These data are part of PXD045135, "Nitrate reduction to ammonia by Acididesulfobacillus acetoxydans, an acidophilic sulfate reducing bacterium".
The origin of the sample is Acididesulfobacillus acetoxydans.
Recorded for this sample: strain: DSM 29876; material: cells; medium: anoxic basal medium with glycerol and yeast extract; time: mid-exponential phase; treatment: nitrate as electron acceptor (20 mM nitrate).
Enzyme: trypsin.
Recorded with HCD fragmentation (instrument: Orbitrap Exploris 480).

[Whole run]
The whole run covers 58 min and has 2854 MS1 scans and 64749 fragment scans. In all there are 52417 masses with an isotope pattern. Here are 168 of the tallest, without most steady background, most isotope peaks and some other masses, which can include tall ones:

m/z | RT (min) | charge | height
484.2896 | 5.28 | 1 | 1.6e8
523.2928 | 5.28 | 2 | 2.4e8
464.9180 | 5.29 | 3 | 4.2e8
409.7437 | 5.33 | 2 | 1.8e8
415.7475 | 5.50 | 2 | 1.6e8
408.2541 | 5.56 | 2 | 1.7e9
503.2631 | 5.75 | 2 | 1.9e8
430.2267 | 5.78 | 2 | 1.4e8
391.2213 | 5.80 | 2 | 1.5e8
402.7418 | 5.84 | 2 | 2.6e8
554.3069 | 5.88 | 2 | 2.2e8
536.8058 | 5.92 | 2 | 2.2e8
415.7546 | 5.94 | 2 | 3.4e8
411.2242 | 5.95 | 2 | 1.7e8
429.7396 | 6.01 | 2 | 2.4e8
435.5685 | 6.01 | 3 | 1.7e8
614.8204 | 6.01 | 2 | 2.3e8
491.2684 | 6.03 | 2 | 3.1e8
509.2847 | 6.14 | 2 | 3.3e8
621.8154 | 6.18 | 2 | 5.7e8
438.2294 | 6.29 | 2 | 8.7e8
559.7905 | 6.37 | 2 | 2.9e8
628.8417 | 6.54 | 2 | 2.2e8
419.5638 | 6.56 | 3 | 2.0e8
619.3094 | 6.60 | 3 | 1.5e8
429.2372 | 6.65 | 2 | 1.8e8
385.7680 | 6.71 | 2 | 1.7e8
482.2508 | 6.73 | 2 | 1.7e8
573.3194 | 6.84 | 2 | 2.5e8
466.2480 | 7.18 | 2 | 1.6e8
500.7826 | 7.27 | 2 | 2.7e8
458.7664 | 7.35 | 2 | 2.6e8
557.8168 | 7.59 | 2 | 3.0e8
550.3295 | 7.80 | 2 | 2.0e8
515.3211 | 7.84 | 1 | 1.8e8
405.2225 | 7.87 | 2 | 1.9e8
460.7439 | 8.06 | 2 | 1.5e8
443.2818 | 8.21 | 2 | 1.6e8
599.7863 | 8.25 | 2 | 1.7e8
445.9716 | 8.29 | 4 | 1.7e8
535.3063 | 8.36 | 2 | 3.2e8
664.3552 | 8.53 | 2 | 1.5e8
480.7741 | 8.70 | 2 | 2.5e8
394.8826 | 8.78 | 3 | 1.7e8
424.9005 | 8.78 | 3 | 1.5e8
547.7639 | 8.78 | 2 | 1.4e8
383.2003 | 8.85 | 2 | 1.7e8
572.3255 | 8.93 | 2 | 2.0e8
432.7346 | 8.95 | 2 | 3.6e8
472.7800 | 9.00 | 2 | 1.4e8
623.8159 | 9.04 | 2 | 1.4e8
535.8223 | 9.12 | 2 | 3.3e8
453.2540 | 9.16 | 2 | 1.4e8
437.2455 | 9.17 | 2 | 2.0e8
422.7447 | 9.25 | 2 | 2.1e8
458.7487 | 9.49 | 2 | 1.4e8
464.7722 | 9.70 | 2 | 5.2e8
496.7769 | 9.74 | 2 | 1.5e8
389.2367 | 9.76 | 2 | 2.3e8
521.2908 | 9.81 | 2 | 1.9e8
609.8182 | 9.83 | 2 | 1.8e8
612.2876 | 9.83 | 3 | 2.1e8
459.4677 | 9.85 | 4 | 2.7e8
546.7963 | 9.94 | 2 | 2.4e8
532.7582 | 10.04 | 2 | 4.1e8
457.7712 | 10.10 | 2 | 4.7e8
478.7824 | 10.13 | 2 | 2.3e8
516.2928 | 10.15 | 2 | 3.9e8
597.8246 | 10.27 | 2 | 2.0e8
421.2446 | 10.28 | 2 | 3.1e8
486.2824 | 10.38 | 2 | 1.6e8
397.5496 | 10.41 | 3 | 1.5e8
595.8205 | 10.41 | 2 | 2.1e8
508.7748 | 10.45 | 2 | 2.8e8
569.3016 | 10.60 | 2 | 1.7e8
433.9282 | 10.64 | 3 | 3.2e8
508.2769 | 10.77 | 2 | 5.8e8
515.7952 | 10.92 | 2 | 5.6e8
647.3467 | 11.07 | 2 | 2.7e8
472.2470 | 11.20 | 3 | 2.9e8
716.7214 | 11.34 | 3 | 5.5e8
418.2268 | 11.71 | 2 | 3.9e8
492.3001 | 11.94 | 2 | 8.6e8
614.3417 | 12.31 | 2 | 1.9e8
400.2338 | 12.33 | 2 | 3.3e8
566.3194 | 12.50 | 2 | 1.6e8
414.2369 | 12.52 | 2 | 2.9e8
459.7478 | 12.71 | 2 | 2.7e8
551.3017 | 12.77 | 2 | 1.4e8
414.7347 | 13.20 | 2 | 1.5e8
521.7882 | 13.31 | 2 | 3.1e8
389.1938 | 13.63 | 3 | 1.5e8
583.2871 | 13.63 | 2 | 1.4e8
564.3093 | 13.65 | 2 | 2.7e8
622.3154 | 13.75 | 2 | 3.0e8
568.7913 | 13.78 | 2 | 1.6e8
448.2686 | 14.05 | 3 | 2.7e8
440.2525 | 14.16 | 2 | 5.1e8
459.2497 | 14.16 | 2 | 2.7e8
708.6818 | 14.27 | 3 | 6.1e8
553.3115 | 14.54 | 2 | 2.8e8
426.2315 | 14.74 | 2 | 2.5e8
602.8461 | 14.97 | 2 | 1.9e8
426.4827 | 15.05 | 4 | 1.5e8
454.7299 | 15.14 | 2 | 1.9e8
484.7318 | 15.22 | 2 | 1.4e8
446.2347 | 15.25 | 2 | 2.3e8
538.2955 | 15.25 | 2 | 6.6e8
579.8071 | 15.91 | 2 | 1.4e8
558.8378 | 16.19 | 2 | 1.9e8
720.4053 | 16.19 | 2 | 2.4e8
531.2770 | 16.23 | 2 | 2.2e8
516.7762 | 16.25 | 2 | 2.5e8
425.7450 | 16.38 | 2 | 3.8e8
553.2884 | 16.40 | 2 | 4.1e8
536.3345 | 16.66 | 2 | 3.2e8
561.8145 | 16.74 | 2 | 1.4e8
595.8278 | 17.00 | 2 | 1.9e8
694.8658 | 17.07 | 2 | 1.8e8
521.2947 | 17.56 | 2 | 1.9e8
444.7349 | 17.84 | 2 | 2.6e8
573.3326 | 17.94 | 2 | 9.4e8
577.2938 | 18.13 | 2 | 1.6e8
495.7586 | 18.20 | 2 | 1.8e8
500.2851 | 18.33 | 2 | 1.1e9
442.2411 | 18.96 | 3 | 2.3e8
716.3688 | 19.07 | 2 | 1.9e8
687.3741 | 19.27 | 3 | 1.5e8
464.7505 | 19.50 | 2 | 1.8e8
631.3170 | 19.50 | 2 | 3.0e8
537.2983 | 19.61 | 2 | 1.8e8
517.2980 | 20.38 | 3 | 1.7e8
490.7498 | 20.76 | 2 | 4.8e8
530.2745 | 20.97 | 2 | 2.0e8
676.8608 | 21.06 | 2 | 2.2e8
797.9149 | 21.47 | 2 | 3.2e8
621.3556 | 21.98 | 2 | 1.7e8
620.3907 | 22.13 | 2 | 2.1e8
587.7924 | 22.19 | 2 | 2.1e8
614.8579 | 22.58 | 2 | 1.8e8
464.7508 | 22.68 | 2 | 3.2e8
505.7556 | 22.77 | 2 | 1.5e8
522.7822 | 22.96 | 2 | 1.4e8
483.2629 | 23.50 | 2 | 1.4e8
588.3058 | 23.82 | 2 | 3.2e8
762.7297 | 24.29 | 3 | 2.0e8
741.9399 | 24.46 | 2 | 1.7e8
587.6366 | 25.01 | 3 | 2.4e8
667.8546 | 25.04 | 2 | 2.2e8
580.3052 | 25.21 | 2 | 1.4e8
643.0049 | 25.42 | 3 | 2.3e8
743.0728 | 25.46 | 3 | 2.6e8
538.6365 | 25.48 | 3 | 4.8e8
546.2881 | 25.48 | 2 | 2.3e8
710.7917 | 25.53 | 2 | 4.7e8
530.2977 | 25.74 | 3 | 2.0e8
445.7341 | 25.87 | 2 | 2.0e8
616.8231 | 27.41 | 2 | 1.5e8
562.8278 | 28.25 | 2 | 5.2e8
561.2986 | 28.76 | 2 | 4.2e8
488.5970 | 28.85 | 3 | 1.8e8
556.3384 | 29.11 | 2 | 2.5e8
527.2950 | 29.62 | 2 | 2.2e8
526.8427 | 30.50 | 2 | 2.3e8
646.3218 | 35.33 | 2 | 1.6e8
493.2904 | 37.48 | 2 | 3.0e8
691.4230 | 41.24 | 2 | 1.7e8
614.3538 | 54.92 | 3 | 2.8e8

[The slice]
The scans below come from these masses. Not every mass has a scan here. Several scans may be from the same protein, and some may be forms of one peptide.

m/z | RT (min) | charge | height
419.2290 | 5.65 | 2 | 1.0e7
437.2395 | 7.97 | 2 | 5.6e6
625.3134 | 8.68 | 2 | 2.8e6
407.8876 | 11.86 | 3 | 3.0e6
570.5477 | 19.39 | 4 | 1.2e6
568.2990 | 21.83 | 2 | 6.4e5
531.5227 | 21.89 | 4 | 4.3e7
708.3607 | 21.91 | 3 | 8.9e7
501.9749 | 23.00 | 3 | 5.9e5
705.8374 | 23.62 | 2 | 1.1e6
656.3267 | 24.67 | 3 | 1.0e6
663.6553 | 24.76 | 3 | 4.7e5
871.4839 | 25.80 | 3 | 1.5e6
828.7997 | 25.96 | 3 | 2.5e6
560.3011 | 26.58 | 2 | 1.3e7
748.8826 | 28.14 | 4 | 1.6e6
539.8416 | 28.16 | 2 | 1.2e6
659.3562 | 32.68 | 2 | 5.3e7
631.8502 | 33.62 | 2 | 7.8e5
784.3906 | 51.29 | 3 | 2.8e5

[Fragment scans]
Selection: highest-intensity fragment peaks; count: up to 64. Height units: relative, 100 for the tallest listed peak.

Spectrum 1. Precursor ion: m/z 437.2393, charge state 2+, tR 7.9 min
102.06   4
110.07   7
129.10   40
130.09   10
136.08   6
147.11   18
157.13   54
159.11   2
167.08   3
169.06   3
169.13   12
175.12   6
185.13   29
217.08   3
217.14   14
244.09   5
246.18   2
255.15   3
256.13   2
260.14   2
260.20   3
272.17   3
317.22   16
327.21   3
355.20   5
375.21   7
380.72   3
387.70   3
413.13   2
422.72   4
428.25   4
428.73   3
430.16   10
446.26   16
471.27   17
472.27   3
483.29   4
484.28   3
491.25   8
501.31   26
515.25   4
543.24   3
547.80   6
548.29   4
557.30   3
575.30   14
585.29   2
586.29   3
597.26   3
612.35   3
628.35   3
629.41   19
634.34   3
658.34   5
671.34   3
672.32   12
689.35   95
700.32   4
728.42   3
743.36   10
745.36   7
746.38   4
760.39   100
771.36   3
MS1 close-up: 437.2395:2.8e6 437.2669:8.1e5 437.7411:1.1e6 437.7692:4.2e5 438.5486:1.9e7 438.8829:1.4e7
Marked peaks:
147.11: y(1)
260.20: y(2)
317.22: y(3)
446.26: y(4)
575.30: y(5)
689.35: y(6)
760.39: y(7)
185.13: b(2)
129.10: y(1)-H2O
130.09: y(1)-NH3
428.25: y(4)-H2O
557.30: y(5)-H2O
671.34: y(6)-H2O
672.32: y(6)-NH3
743.36: y(7)-NH3
597.26: b(6)-NH3
157.13: a(2)
244.09: int(NE)
430.16: int(NEEG)
102.06: E immonium
Top candidate: LANEEGLK [high, 99%]
Source protein: CO dehydrogenase flavoprotein-like, FAD-binding, subdomain 2 (DEACI_0106, A0A8S0VVH4)

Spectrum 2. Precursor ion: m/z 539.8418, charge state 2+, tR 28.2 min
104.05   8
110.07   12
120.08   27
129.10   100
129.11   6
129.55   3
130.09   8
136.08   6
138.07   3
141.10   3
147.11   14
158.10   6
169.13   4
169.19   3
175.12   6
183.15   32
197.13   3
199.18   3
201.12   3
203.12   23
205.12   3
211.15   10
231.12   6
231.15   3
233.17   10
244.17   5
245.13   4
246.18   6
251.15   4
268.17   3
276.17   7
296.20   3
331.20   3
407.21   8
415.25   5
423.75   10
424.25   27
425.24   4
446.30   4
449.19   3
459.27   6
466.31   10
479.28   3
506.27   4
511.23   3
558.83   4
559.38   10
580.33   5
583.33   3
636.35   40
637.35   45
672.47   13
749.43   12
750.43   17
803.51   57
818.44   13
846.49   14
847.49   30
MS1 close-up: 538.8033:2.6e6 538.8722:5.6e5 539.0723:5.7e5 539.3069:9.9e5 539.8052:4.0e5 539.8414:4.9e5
Marked peaks:
147.11: y(1)
246.18: y(2)
446.30: y(4)
559.38: y(5)
672.47: y(6)
803.51: y(7)
466.31: y(8)^2
276.17: b(2)
407.21: b(3)
129.10: y(1)-H2O
130.09: y(1)-NH3
459.27: int(MLLT)
104.05: M immonium
120.08: F immonium
Top candidate: FKMLLTVVK [high, 99%]
Source protein: Cupin domain protein (DEACI_0772, A0A8S0W3G4)

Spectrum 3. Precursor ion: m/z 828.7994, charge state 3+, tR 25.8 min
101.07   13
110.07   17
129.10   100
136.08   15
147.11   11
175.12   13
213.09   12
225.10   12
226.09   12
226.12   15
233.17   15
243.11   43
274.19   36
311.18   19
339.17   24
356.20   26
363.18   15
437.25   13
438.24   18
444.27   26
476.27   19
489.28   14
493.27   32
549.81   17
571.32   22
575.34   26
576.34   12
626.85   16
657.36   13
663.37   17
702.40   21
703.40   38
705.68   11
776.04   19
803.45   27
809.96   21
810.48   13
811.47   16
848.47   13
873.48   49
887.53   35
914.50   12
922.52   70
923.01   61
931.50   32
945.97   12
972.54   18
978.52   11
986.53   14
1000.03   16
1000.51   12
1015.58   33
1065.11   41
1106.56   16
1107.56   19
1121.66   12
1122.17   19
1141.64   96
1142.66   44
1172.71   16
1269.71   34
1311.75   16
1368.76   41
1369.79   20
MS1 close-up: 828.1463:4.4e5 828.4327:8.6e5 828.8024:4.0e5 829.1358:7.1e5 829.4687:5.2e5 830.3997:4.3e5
Marked peaks:
175.12: y(1)
489.28: y(4)
702.40: y(6)
803.45: y(7)
931.50: y(8)
1141.64: y(10)
571.32: y(10)^2
1269.71: y(11)
1368.76: y(12)
809.96: y(14)^2
922.52: y(16)^2
1015.58: y(18)^2
1065.11: y(19)^2
1121.66: y(20)^2
243.11: b(2)
356.20: b(3)
626.85: y(11)-NH3^2
225.10: b(2)-H2O
226.09: b(2)-NH3
339.17: b(3)-NH3
437.25: b(4)-H2O
438.24: b(4)-NH3
848.47: b(8)-H2O
986.53: b(9)-NH3
493.27: b(9)-H2O^2
549.81: b(10)-H2O^2
663.37: b(12)-H2O^2
101.07: a(1)
226.12: int(PQ)
363.18: int(PQH)
476.27: int(PQHI)
703.40: int(PQHIVQ)
110.07: H immonium
Top candidate: QNIVSVPQHIVQPLQTNVTVNR [high, 99%]
Source protein: Spore coat protein D (DEACI_2368, A0A8S0WYW3)

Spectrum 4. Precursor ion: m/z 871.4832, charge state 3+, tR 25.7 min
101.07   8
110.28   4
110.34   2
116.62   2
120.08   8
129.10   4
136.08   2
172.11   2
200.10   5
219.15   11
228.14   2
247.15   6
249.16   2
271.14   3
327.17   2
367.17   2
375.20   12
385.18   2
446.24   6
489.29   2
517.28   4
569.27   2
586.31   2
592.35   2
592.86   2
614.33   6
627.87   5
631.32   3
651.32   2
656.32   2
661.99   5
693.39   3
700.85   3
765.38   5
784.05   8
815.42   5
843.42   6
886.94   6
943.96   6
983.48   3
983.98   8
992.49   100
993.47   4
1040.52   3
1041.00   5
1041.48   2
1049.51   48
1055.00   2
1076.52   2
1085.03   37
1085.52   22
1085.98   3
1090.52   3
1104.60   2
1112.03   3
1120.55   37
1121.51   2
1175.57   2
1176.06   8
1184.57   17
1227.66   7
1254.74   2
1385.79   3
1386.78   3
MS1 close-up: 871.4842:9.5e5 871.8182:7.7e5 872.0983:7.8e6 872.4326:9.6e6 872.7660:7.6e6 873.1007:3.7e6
Marked peaks:
1227.66: y(12)
614.33: y(12)^2
1104.60: y(22)^2
592.35: b(11)^2
1254.74: b(12)
627.87: b(12)^2
1385.79: b(13)
693.39: b(13)^2
129.10: y(1)-H2O
249.16: a(2)
101.07: Q immonium
136.08: Y immonium
592.86: b(11)^2 isotope
Top candidate: YLKGQGRPLAVAMPGNTAEVAEIVK [low, 60%]
Source protein: CO dehydrogenase flavoprotein-like, FAD-binding, subdomain 2 (DEACI_0106, A0A8S0VVH4), if the peptide is right
Another precursor seems to contribute: FVQAANPNSGVEVSNLGDRFYSSR/3 at m/z 872.10, with b(2) 247.15, b(3) 375.20, b(4) 446.24, b(5) 517.28, b(6) 631.32, y(6) 815.42

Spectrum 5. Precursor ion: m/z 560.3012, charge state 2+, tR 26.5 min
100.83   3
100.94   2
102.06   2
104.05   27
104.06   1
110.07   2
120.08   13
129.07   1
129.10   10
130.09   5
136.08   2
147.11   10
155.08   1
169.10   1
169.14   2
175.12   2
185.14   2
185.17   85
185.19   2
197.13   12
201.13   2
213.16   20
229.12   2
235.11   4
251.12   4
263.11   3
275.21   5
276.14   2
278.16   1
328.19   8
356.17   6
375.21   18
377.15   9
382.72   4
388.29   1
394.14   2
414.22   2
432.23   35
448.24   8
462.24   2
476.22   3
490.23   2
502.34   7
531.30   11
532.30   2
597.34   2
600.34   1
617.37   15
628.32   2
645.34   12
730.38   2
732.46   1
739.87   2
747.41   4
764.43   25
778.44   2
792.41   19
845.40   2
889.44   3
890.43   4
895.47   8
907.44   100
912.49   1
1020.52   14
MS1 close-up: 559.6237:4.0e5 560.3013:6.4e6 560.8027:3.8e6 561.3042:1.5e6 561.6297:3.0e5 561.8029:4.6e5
Marked peaks:
147.11: y(1)
278.16: y(2)
375.21: y(3)
432.23: y(4)
531.30: y(5)
645.34: y(6)
792.41: y(7)
907.44: y(8)
1020.52: y(9)
213.16: b(2)
328.19: b(3)
129.10: y(1)-H2O
130.09: y(1)-NH3
414.22: y(4)-H2O
628.32: y(6)-NH3
185.17: a(2)
155.08: int(GP)
235.11: int(DF-CO)
263.11: int(DF)
377.15: int(DFN)
476.22: int(DFNV)
490.23: int(IDFN)
104.05: M immonium
120.08: F immonium
Top candidate: VIDFNVGPMK [high, 99%]
Source protein: CO dehydrogenase flavoprotein-like, FAD-binding, subdomain 2 (DEACI_0106, A0A8S0VVH4)

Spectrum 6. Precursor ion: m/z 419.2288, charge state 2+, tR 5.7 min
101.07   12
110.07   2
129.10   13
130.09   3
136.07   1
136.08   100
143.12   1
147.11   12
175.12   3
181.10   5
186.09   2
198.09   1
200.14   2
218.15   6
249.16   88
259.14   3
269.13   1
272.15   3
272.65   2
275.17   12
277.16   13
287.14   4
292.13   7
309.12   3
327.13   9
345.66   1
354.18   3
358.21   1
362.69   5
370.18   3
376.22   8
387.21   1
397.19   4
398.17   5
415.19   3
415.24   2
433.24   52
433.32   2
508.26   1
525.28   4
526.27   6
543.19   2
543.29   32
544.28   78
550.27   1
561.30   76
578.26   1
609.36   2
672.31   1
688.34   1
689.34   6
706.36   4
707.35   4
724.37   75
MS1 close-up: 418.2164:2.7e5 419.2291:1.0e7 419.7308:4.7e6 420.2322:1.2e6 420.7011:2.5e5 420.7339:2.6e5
Marked peaks:
147.11: y(1)
218.15: y(2)
275.17: y(3)
376.22: y(4)
433.24: y(5)
561.30: y(6)
724.37: y(7)
362.69: y(7)^2
277.16: b(2)
129.10: y(1)-H2O
130.09: y(1)-NH3
200.14: y(2)-H2O
358.21: y(4)-H2O
543.29: y(6)-H2O
544.28: y(6)-NH3
272.15: y(6)-H2O^2
272.65: y(6)-NH3^2
706.36: y(7)-H2O
354.18: y(7)-NH3^2
387.21: b(3)-H2O
249.16: a(2)
186.09: int(QG)
287.14: int(QGT)
292.13: int(YQ)
101.07: Q immonium
136.08: Y immonium
Top candidate: LYQGTGAK [high, 99%]
Source protein: Bifunctional NAD(P)H-hydrate repair enzyme (nnrE, A0A8S0Y2D9)

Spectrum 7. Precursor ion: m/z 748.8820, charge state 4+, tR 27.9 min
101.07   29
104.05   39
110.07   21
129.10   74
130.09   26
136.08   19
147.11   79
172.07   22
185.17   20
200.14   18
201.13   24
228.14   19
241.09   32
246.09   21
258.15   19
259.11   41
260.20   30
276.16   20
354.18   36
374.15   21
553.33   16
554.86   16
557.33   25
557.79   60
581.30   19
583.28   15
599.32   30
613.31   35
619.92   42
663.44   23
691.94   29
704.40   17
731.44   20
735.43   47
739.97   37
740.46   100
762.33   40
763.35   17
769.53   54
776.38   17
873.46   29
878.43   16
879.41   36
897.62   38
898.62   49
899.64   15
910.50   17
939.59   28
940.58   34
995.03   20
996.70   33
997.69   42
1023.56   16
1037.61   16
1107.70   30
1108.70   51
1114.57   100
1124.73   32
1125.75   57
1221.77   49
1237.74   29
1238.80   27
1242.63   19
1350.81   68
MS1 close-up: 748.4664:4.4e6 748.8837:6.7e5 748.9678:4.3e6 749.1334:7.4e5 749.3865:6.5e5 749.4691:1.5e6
Marked peaks:
776.38: y(6)
1114.57: y(10)
557.79: y(10)^2
1242.63: y(11)
246.09: b(2)
374.15: b(3)
613.31: y(11)-NH3^2
101.07: Q immonium
104.05: M immonium
110.07: H immonium
Top candidate: MNQVLEIDHANLTATVQPGLAHTEFSR [low, 60%]
Source protein: CO dehydrogenase flavoprotein-like, FAD-binding, subdomain 2 (DEACI_0106, A0A8S0VVH4), if the peptide is right
Another precursor seems to contribute: NGSIQVKPLVSLLK/2 at m/z 748.46, with y(1) 147.11, b(2) 172.07, b(3) 259.11, y(2) 260.20, b(6) 599.32, y(7) 769.53, y(8) 897.62

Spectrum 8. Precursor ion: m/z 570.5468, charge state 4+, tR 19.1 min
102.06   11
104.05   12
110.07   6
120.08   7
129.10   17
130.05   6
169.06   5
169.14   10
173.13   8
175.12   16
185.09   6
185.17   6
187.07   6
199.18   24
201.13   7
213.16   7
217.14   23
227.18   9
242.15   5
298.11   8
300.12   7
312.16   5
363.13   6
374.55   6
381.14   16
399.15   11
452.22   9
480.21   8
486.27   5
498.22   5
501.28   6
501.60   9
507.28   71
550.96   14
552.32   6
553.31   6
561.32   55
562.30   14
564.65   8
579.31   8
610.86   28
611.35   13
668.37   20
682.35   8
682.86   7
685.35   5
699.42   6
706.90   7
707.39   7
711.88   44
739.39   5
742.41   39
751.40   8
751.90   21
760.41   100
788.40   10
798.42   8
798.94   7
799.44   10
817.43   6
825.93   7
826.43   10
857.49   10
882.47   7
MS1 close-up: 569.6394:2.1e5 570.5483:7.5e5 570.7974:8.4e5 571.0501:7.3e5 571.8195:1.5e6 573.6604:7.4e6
Marked peaks:
175.12: y(1)
561.32: y(9)^2
374.55: y(9)^3
610.86: y(10)^2
668.37: y(11)^2
711.88: y(12)^2
760.41: y(13)^2
507.28: y(13)^3
825.93: y(14)^2
550.96: y(14)^3
882.47: y(15)^2
187.07: b(2)
552.32: y(9)-H2O^2
751.40: y(13)-H2O^2
751.90: y(13)-NH3^2
169.06: b(2)-H2O
298.11: b(3)-H2O
399.15: b(4)-H2O
102.06: a(1)
173.13: int(TV-CO)
185.09: int(PS)
185.17: int(VI-CO)
201.13: int(TV)
213.16: int(VI)
300.12: int(PSD)
312.16: int(DVP)
104.05: M immonium
110.07: H immonium
826.43: y(14)^2 isotope
Top candidate: EGETVIMPSDVPHSLEARRR [fairly high, 90%]
Source protein: Cupin domain protein (DEACI_0772, A0A8S0W3G4)

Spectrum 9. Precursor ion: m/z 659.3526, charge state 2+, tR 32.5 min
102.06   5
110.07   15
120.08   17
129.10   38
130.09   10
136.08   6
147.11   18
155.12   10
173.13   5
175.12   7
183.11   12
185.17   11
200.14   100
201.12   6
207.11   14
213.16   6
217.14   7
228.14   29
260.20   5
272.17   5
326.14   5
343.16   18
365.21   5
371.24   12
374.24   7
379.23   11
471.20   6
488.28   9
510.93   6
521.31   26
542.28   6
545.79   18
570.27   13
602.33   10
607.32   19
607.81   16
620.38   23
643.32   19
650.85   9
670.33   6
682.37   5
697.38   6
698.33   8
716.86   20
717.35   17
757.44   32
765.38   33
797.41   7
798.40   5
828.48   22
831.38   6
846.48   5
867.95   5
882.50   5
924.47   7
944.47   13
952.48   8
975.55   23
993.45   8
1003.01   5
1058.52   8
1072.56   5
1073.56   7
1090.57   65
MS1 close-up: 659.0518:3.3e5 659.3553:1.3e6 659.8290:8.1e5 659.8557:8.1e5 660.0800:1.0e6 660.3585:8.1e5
Marked peaks:
147.11: y(1)
260.20: y(2)
374.24: y(3)
521.31: y(4)
620.38: y(5)
757.44: y(6)
379.23: y(6)^2
828.48: y(7)
975.55: y(8)
488.28: y(8)^2
1090.57: y(9)
545.79: y(9)^2
602.33: y(10)^2
228.14: b(2)
343.16: b(3)
698.33: b(6)
797.41: b(7)
944.47: b(8)
1058.52: b(9)
129.10: y(1)-H2O
130.09: y(1)-NH3
1072.56: y(9)-H2O
1073.56: y(9)-NH3
326.14: b(3)-NH3
200.14: a(2)
670.33: a(6)
650.85: prec-NH3^2
471.20: int(DFAH)
110.07: H immonium
120.08: F immonium
Top candidate: NIDFAHVFNLK [high, 99%]
Source protein: Cupin domain protein (DEACI_0772, A0A8S0W3G4)

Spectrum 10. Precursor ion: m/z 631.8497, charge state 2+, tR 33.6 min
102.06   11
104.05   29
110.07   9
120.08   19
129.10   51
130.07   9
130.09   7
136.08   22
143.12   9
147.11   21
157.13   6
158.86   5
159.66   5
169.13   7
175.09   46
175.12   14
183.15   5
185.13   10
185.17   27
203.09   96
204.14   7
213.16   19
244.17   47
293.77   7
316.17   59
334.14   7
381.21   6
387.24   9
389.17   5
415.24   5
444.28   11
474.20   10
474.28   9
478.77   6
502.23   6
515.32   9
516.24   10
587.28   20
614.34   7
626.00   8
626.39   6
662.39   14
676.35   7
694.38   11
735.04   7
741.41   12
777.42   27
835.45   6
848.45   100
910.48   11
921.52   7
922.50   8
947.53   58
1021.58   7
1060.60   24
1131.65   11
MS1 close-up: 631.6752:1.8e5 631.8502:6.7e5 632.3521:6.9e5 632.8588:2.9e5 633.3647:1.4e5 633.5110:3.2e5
Marked peaks:
147.11: y(1)
244.17: y(2)
444.28: y(4)
515.32: y(5)
662.39: y(6)
777.42: y(7)
848.45: y(8)
947.53: y(9)
1060.60: y(10)
1131.65: y(11)
203.09: b(2)
316.17: b(3)
415.24: b(4)
129.10: y(1)-H2O
130.09: y(1)-NH3
175.09: a(2)
387.24: a(4)
157.13: int(AL-CO)
185.13: int(AL)
185.17: int(LV-CO)
213.16: int(LV)
334.14: int(ADF)
104.05: M immonium
120.08: F immonium
Top candidate: MALVADFASLPK [high, 99%]
Source protein: CO dehydrogenase flavoprotein-like, FAD-binding, subdomain 2 (DEACI_0106, A0A8S0VVH4)

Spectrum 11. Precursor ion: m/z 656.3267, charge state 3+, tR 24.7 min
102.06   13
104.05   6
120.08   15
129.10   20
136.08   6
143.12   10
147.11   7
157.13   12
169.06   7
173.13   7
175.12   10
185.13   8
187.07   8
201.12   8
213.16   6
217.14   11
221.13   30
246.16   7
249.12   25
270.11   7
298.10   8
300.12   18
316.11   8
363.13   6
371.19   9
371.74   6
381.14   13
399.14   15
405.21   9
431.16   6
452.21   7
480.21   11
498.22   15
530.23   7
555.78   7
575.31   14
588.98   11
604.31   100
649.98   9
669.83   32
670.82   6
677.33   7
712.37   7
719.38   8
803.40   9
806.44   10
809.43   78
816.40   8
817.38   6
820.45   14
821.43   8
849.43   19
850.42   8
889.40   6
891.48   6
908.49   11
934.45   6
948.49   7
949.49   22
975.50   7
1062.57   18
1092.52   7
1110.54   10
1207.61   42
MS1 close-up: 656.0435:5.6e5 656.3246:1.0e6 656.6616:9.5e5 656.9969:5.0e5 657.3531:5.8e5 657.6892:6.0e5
Compared with scan 8, the neutral mass is about 312.20 Da lighter. Shared peaks include that scan's b(2) and y(1). Moved by the same mass, divided by the ion's charge: that scan's y(9)^2 to 405.21 (y(7)^2 here), y(12)^2 to 555.78 (y(10)^2 here), y(13)^2 to 604.31 (y(11)^2 here), y(14)^2 to 669.83 (y(12)^2 here).
Marked peaks:
175.12: y(1)
246.16: y(2)
575.31: y(5)
712.37: y(6)
809.43: y(7)
405.21: y(7)^2
908.49: y(8)
1110.54: y(10)
555.78: y(10)^2
1207.61: y(11)
604.31: y(11)^2
669.83: y(12)^2
187.07: b(2)
316.11: b(3)
891.48: y(8)-NH3
169.06: b(2)-H2O
298.10: b(3)-H2O
498.22: b(5)-H2O
102.06: a(1)
173.13: int(TV-CO)
201.12: int(TV)
213.16: int(VI)
300.12: int(PSD)
431.16: int(MPSD)
104.05: M immonium
Top candidate: EGETVIMPSDVPHSLEAR [high, 99%]
Source protein: Cupin domain protein (DEACI_0772, A0A8S0W3G4)

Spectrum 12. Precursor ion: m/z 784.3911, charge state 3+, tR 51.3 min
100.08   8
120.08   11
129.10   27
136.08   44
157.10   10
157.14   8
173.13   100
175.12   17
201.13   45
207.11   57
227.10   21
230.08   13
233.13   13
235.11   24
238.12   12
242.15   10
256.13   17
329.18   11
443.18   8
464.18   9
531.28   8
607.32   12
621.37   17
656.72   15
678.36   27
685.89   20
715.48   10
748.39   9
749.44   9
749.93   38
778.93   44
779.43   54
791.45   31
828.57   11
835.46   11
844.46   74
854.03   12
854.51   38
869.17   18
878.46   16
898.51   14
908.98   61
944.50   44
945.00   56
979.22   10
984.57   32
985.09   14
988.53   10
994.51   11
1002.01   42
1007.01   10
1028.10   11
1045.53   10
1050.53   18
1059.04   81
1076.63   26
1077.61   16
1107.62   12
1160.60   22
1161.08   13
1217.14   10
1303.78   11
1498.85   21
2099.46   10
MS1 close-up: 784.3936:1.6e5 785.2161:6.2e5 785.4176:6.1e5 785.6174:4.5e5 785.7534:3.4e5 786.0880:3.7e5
Marked peaks:
175.12: y(1)
621.37: y(11)^2
685.89: y(12)^2
778.93: y(13)^2
844.46: y(14)^2
908.98: y(15)^2
944.50: y(16)^2
1002.01: y(17)^2
1059.04: y(18)^2
235.11: b(2)
464.18: b(4)
835.46: y(14)-H2O^2
1050.53: y(18)-NH3^2
207.11: a(2)
136.08: Y immonium
779.43: y(13)^2 isotope
945.00: y(16)^2 isotope
Top candidate: AYNDAEMWEGIESLLGQIRR [fairly high, 90%]
Source protein: CO dehydrogenase flavoprotein-like, FAD-binding, subdomain 2 (DEACI_0106, A0A8S0VVH4)

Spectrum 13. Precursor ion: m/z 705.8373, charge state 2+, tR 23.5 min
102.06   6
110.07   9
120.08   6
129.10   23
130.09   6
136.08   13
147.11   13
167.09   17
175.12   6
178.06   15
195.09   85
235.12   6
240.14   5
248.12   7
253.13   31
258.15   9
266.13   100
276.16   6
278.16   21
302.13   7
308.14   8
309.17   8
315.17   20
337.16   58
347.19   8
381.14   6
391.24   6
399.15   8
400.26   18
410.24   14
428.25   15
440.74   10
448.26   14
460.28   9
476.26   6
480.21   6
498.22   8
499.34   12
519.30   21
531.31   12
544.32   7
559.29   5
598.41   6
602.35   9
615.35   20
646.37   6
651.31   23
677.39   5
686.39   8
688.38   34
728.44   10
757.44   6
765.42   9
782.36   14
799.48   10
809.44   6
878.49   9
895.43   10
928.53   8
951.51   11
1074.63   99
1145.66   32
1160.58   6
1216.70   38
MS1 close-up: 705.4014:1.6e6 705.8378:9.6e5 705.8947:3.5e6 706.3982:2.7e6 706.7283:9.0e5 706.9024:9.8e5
Marked peaks:
253.13: y(2)
651.31: y(6)
782.36: y(7)
895.43: y(8)
235.12: y(2)-H2O
399.15: b(4)-H2O
498.22: b(5)-H2O
102.06: a(1)
110.07: H immonium
Top candidate: EGETVIMPSDVPH [medium, 75%]
Source protein: Cupin domain protein (DEACI_0772, A0A8S0W3G4), if the peptide is right

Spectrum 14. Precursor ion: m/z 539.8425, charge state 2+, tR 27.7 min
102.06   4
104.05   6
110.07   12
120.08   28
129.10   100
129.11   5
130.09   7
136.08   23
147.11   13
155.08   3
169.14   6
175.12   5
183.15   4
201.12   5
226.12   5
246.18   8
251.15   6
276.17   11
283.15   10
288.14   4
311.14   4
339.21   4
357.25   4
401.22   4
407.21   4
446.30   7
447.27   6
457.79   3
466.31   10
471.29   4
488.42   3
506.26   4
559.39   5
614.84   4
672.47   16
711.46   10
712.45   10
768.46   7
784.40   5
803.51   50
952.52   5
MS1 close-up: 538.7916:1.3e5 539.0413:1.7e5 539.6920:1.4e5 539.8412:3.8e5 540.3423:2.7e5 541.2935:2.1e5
The same precursor as scan 2. Shared peaks include scan 2's b(3), y(1), y(2), y(4), y(5), y(6), y(7) and y(8)^2.
Marked peaks:
147.11: y(1)
246.18: y(2)
446.30: y(4)
559.39: y(5)
672.47: y(6)
803.51: y(7)
466.31: y(8)^2
276.17: b(2)
407.21: b(3)
129.10: y(1)-H2O
130.09: y(1)-NH3
104.05: M immonium
120.08: F immonium
Top candidate: FKMLLTVVK [high, 99%]
Source protein: Cupin domain protein (DEACI_0772, A0A8S0W3G4)

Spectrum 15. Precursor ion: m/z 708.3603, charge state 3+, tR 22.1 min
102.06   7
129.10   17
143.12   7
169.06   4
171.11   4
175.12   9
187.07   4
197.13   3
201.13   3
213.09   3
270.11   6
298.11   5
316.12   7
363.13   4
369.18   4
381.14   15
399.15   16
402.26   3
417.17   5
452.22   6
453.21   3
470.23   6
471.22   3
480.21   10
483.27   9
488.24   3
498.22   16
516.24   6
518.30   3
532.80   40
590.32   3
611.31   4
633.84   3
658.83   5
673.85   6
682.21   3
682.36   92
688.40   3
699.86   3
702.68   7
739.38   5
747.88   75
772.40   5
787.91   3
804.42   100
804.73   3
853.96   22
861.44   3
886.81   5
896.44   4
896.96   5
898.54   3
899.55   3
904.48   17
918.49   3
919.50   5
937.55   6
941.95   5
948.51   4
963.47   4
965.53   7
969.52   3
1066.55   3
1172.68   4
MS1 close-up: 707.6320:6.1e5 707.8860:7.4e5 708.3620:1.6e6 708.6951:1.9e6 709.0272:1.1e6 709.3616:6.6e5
Relative to scan 8, the neutral mass is about 156.10 Da lighter. Recurring here: scan 8's b(2) and y(1). Moved by the same mass, divided by the ion's charge: scan 8's y(9)^2 to 483.27 (y(8)^2 here), y(10)^2 to 532.80 (y(9)^2 here), y(11)^2 to 590.32 (y(10)^2 here), y(12)^2 to 633.84 (y(11)^2 here), y(13)^2 to 682.36 (y(12)^2 here).
Marked peaks:
175.12: y(1)
402.26: y(3)
965.53: y(8)
483.27: y(8)^2
532.80: y(9)^2
590.32: y(10)^2
633.84: y(11)^2
682.36: y(12)^2
747.88: y(13)^2
804.42: y(14)^2
853.96: y(15)^2
904.48: y(16)^2
187.07: b(2)
316.12: b(3)
417.17: b(4)
516.24: b(5)
948.51: y(8)-NH3
673.85: y(12)-NH3^2
169.06: b(2)-H2O
298.11: b(3)-H2O
399.15: b(4)-H2O
498.22: b(5)-H2O
611.31: b(6)-H2O
102.06: a(1)
488.24: a(5)
702.68: prec-NH3^3
197.13: int(VP)
201.13: int(TV)
Top candidate: EGETVIMPSDVPHSLEARR [high, 99%]
Source protein: Cupin domain protein (DEACI_0772, A0A8S0W3G4)

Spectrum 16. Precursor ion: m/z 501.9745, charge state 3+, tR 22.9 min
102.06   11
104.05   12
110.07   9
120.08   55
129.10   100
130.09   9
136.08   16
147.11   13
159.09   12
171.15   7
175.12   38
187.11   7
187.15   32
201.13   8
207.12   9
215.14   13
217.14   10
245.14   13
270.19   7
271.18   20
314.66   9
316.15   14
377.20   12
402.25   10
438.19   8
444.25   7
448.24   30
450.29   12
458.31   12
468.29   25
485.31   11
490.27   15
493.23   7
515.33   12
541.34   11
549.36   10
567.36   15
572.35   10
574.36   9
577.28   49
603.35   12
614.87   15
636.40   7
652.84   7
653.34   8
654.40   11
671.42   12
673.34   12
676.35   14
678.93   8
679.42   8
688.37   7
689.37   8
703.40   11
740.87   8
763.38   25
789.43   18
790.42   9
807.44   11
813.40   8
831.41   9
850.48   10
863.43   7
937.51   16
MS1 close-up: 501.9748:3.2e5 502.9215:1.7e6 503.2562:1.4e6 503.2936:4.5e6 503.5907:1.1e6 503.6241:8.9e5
Marked peaks:
316.15: y(3)
444.25: y(4)
572.35: y(5)
671.42: y(6)
549.36: y(10)^2
614.87: y(11)^2
678.93: b(12)^2
654.40: y(6)-NH3
102.06: E immonium
104.05: M immonium
120.08: F immonium
679.42: b(12)^2 isotope
Top candidate: FKMLLTVVKKPAE [high, 99%]
Source protein: Cupin domain protein (DEACI_0772, A0A8S0W3G4)
Another precursor seems to contribute: MKDLNAASVEAAMR/3 at m/z 502.92, with y(1) 175.12, y(3) 377.20, y(4) 448.24, y(5) 577.28, b(6) 673.34, y(6) 676.35, y(7) 763.38, b(8) 831.41

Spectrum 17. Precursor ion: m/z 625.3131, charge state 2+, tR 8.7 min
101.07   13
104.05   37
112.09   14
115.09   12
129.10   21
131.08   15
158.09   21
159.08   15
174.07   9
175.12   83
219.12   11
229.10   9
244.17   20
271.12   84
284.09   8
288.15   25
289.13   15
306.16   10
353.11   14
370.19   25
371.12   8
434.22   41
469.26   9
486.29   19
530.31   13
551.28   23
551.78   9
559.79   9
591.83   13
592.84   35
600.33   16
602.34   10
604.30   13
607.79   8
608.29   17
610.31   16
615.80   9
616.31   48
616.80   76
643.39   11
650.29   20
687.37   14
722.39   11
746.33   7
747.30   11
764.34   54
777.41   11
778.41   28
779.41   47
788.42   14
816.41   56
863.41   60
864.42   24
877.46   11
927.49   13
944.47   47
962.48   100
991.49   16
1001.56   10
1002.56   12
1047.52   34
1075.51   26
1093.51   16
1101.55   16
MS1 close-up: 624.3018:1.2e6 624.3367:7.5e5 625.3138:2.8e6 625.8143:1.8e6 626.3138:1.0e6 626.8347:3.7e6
Marked peaks:
175.12: y(1)
306.16: y(2)
434.22: y(3)
650.29: y(5)
764.34: y(6)
863.41: y(7)
962.48: y(8)
559.79: y(9)^2
288.15: b(2)
486.29: b(4)
600.33: b(5)
687.37: b(6)
816.41: b(7)
944.47: b(8)
1075.51: b(9)
158.09: y(1)-NH3
289.13: y(2)-NH3
746.33: y(6)-H2O
747.30: y(6)-NH3
1101.55: y(9)-NH3
551.28: y(9)-NH3^2
271.12: b(2)-NH3
370.19: b(3)-NH3
469.26: b(4)-NH3
788.42: a(7)
616.31: prec-H2O^2
616.80: prec-NH3^2
101.07: Q immonium
104.05: M immonium
112.09: R-NH3 immonium
Top candidate: MRVVNSEQMR [high, 99%]
Source protein: Bifunctional NAD(P)H-hydrate repair enzyme (nnrE, A0A8S0Y2D9)

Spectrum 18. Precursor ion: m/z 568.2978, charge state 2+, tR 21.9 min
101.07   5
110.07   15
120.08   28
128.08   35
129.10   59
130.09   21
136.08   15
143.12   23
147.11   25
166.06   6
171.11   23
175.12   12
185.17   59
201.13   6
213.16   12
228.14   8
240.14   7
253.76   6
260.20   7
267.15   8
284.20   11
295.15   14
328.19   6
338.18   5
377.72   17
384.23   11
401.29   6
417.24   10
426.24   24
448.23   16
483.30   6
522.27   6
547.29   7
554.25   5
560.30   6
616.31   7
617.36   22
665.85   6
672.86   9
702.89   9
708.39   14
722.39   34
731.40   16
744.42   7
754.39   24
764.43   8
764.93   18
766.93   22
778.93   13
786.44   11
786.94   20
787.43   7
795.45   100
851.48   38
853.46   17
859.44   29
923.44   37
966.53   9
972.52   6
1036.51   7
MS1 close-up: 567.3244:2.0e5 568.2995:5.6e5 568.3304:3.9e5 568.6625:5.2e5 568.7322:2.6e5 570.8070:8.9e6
Relative to scan 5, this peptide measures about 15.99 Da heavier. Shared peaks include scan 5's b(2), b(3) and y(1). Shifted by that mass: scan 5's y(4) to 448.23, y(5) to 547.29, y(8) to 923.44, y(9) to 1036.51.
Marked peaks:
147.11: y(1)
448.23: y(4)
547.29: y(5)
923.44: y(8)
1036.51: y(9)
213.16: b(2)
328.19: b(3)
129.10: y(1)-H2O
130.09: y(1)-NH3
384.23: y(4)-CH4SO
483.30: y(5)-CH4SO
859.44: y(8)-CH4SO
972.52: y(9)-CH4SO
185.17: a(2)
120.08: F immonium
Top candidate: VIDFNVGPM[+15.9949]K [high, 99%]
Source protein: CO dehydrogenase flavoprotein-like, FAD-binding, subdomain 2 (DEACI_0106, A0A8S0VVH4)

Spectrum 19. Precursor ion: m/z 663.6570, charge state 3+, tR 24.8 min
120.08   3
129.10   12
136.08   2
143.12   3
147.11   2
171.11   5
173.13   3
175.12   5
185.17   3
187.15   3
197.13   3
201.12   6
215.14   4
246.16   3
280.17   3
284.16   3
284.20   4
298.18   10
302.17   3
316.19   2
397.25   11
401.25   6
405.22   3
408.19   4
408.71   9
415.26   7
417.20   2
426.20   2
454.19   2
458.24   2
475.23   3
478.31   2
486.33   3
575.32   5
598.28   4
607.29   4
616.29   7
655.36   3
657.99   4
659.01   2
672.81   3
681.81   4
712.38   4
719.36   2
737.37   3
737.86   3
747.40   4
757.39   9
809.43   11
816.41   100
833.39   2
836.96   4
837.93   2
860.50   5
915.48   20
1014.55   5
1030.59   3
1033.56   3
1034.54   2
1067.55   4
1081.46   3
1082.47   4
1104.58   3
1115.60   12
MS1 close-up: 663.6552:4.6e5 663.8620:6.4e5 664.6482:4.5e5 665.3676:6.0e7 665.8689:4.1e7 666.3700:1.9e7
Marked peaks:
175.12: y(1)
246.16: y(2)
575.32: y(5)
712.38: y(6)
809.43: y(7)
405.22: y(7)^2
737.37: y(13)^2
1081.46: b(10)
1082.47: b(10) isotope
Top candidate: EGETVIMPSDVPHSLEAR and a sodium ion in place of a proton (+21.982 Da), position not fixed by the fragments [low, 40%]
Source protein: Cupin domain protein (DEACI_0772, A0A8S0W3G4), if the peptide is right

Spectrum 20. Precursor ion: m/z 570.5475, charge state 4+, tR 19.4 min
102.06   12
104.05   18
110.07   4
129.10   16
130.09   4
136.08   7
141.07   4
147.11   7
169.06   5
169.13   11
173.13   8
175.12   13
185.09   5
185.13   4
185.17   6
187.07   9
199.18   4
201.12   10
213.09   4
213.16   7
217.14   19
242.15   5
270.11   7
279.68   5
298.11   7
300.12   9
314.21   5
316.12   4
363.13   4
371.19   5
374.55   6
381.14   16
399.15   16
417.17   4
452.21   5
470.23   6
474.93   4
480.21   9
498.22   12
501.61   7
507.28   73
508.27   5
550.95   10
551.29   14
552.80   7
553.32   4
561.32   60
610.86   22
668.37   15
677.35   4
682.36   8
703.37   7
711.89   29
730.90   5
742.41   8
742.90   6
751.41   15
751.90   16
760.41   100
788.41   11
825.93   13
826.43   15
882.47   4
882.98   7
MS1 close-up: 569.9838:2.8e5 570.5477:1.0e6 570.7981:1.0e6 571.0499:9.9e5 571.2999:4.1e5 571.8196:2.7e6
Same precursor as scan 8 and at about the same time. Shared peaks include that scan's y(10)^2, y(11)^2, y(12)^2, y(13)^2, y(13)^3, y(14)^2, y(14)^3 and y(15)^2.
Marked peaks:
175.12: y(1)
279.68: y(4)^2
561.32: y(9)^2
374.55: y(9)^3
610.86: y(10)^2
668.37: y(11)^2
711.89: y(12)^2
474.93: y(12)^3
760.41: y(13)^2
507.28: y(13)^3
825.93: y(14)^2
550.95: y(14)^3
882.47: y(15)^2
187.07: b(2)
316.12: b(3)
417.17: b(4)
552.80: y(9)-NH3^2
703.37: y(12)-NH3^2
751.41: y(13)-H2O^2
751.90: y(13)-NH3^2
169.06: b(2)-H2O
298.11: b(3)-H2O
498.22: b(5)-H2O
102.06: a(1)
173.13: int(TV-CO)
185.09: int(PS)
185.17: int(VI-CO)
201.12: int(TV)
213.16: int(VI)
300.12: int(PSD)
314.21: int(TVI)
104.05: M immonium
110.07: H immonium
551.29: y(14)^3 isotope
826.43: y(14)^2 isotope
882.98: y(15)^2 isotope
Top candidate: EGETVIMPSDVPHSLEARRR [high, 99%]
Source protein: Cupin domain protein (DEACI_0772, A0A8S0W3G4)

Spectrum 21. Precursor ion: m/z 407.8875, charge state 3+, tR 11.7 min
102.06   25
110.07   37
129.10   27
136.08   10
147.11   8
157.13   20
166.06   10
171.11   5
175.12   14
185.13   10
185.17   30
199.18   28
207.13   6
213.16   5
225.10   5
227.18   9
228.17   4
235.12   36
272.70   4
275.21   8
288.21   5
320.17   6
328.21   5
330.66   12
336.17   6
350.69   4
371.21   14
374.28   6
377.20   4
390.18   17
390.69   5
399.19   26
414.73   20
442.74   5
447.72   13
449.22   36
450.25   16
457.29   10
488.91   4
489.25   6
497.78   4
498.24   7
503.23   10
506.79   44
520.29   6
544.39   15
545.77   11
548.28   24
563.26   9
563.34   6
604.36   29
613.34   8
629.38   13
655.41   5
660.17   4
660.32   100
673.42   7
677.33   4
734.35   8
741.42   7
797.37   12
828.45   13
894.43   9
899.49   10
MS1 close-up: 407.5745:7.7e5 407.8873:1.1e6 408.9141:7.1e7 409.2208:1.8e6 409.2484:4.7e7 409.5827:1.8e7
Marked peaks:
175.12: y(1)
377.20: y(3)
563.26: y(5)
660.32: y(6)
330.66: y(6)^2
797.37: y(7)
399.19: y(7)^2
894.43: y(8)
447.72: y(8)^2
498.24: y(9)^2
227.18: b(2)
390.18: y(7)-H2O^2
545.77: y(10)-H2O^2
199.18: a(2)
336.17: int(TPH)
102.06: E immonium
110.07: H immonium
Top candidate: ILTPHPGEMAR [high, 99%]
Source protein: Bifunctional NAD(P)H-hydrate repair enzyme (nnrE, A0A8S0Y2D9)
Another precursor seems to contribute: RYEVEGLVKK/3 at m/z 407.57, with y(1) 147.11, y(2) 275.21, b(2) 320.17, y(3) 374.28, b(3) 449.22, y(5) 544.39, b(4) 548.28, y(6) 673.42, b(5) 677.33, b(6) 734.35

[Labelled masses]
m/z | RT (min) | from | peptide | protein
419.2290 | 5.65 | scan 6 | LYQGTGAK | nnrE
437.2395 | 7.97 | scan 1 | LANEEGLK | CO dehydrogenase flavoprotein-like, FAD-binding, subdomain 2 (A0A8S0VVH4)
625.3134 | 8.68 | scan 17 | MRVVNSEQMR | nnrE
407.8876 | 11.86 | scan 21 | ILTPHPGEMAR | nnrE
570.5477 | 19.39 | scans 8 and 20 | EGETVIMPSDVPHSLEARRR | Cupin domain protein (A0A8S0W3G4)
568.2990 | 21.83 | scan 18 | VIDFNVGPM[+15.9949]K | CO dehydrogenase flavoprotein-like, FAD-binding, subdomain 2 (A0A8S0VVH4)
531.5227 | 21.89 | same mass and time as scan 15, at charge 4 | EGETVIMPSDVPHSLEARR | Cupin domain protein (A0A8S0W3G4)
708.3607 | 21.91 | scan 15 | EGETVIMPSDVPHSLEARR | Cupin domain protein (A0A8S0W3G4)
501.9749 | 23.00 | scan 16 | FKMLLTVVKKPAE | Cupin domain protein (A0A8S0W3G4)
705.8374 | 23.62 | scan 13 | EGETVIMPSDVPH (uncertain) | Cupin domain protein (A0A8S0W3G4), if the peptide is right
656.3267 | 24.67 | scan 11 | EGETVIMPSDVPHSLEAR | Cupin domain protein (A0A8S0W3G4)
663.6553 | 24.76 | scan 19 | EGETVIMPSDVPHSLEAR + a sodium ion in place of a proton (+21.982 Da) (site open) (only a guess) | Cupin domain protein (A0A8S0W3G4), if the peptide is right
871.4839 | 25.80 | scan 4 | YLKGQGRPLAVAMPGNTAEVAEIVK (uncertain) | CO dehydrogenase flavoprotein-like, FAD-binding, subdomain 2 (A0A8S0VVH4), if the peptide is right
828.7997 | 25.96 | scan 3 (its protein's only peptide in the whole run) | QNIVSVPQHIVQPLQTNVTVNR | Spore coat protein D (A0A8S0WYW3) (rests on one peptide)
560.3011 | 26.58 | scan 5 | VIDFNVGPMK | CO dehydrogenase flavoprotein-like, FAD-binding, subdomain 2 (A0A8S0VVH4)
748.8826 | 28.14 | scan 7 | MNQVLEIDHANLTATVQPGLAHTEFSR (uncertain) | CO dehydrogenase flavoprotein-like, FAD-binding, subdomain 2 (A0A8S0VVH4), if the peptide is right
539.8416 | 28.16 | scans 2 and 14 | FKMLLTVVK | Cupin domain protein (A0A8S0W3G4)
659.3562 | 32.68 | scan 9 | NIDFAHVFNLK | Cupin domain protein (A0A8S0W3G4)
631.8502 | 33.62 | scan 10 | MALVADFASLPK | CO dehydrogenase flavoprotein-like, FAD-binding, subdomain 2 (A0A8S0VVH4)
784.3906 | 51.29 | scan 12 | AYNDAEMWEGIESLLGQIRR | CO dehydrogenase flavoprotein-like, FAD-binding, subdomain 2 (A0A8S0VVH4)

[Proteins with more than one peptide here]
- Scans 1, 5, 10, 12 and 18: 4 peptides of CO dehydrogenase flavoprotein-like, FAD-binding, subdomain 2 (DEACI_0106, A0A8S0VVH4). These scans cover residues 53-60, 211-222, 321-330 and 400-419 of its 433 residues. Scans 4 and 7 may belong here too.
- Scans 2, 8, 9, 11, 14, 15, 16 and 20: 6 peptides of Cupin domain protein (DEACI_0772, A0A8S0W3G4). These scans cover residues 7-17 and 82-114 of its 114 residues. Scans 13 and 19 may belong here too.
- Scans 6, 17 and 21: 3 peptides of Bifunctional NAD(P)H-hydrate repair enzyme (nnrE, A0A8S0Y2D9). These scans cover residues 1-10, 104-111 and 388-398 of its 528 residues.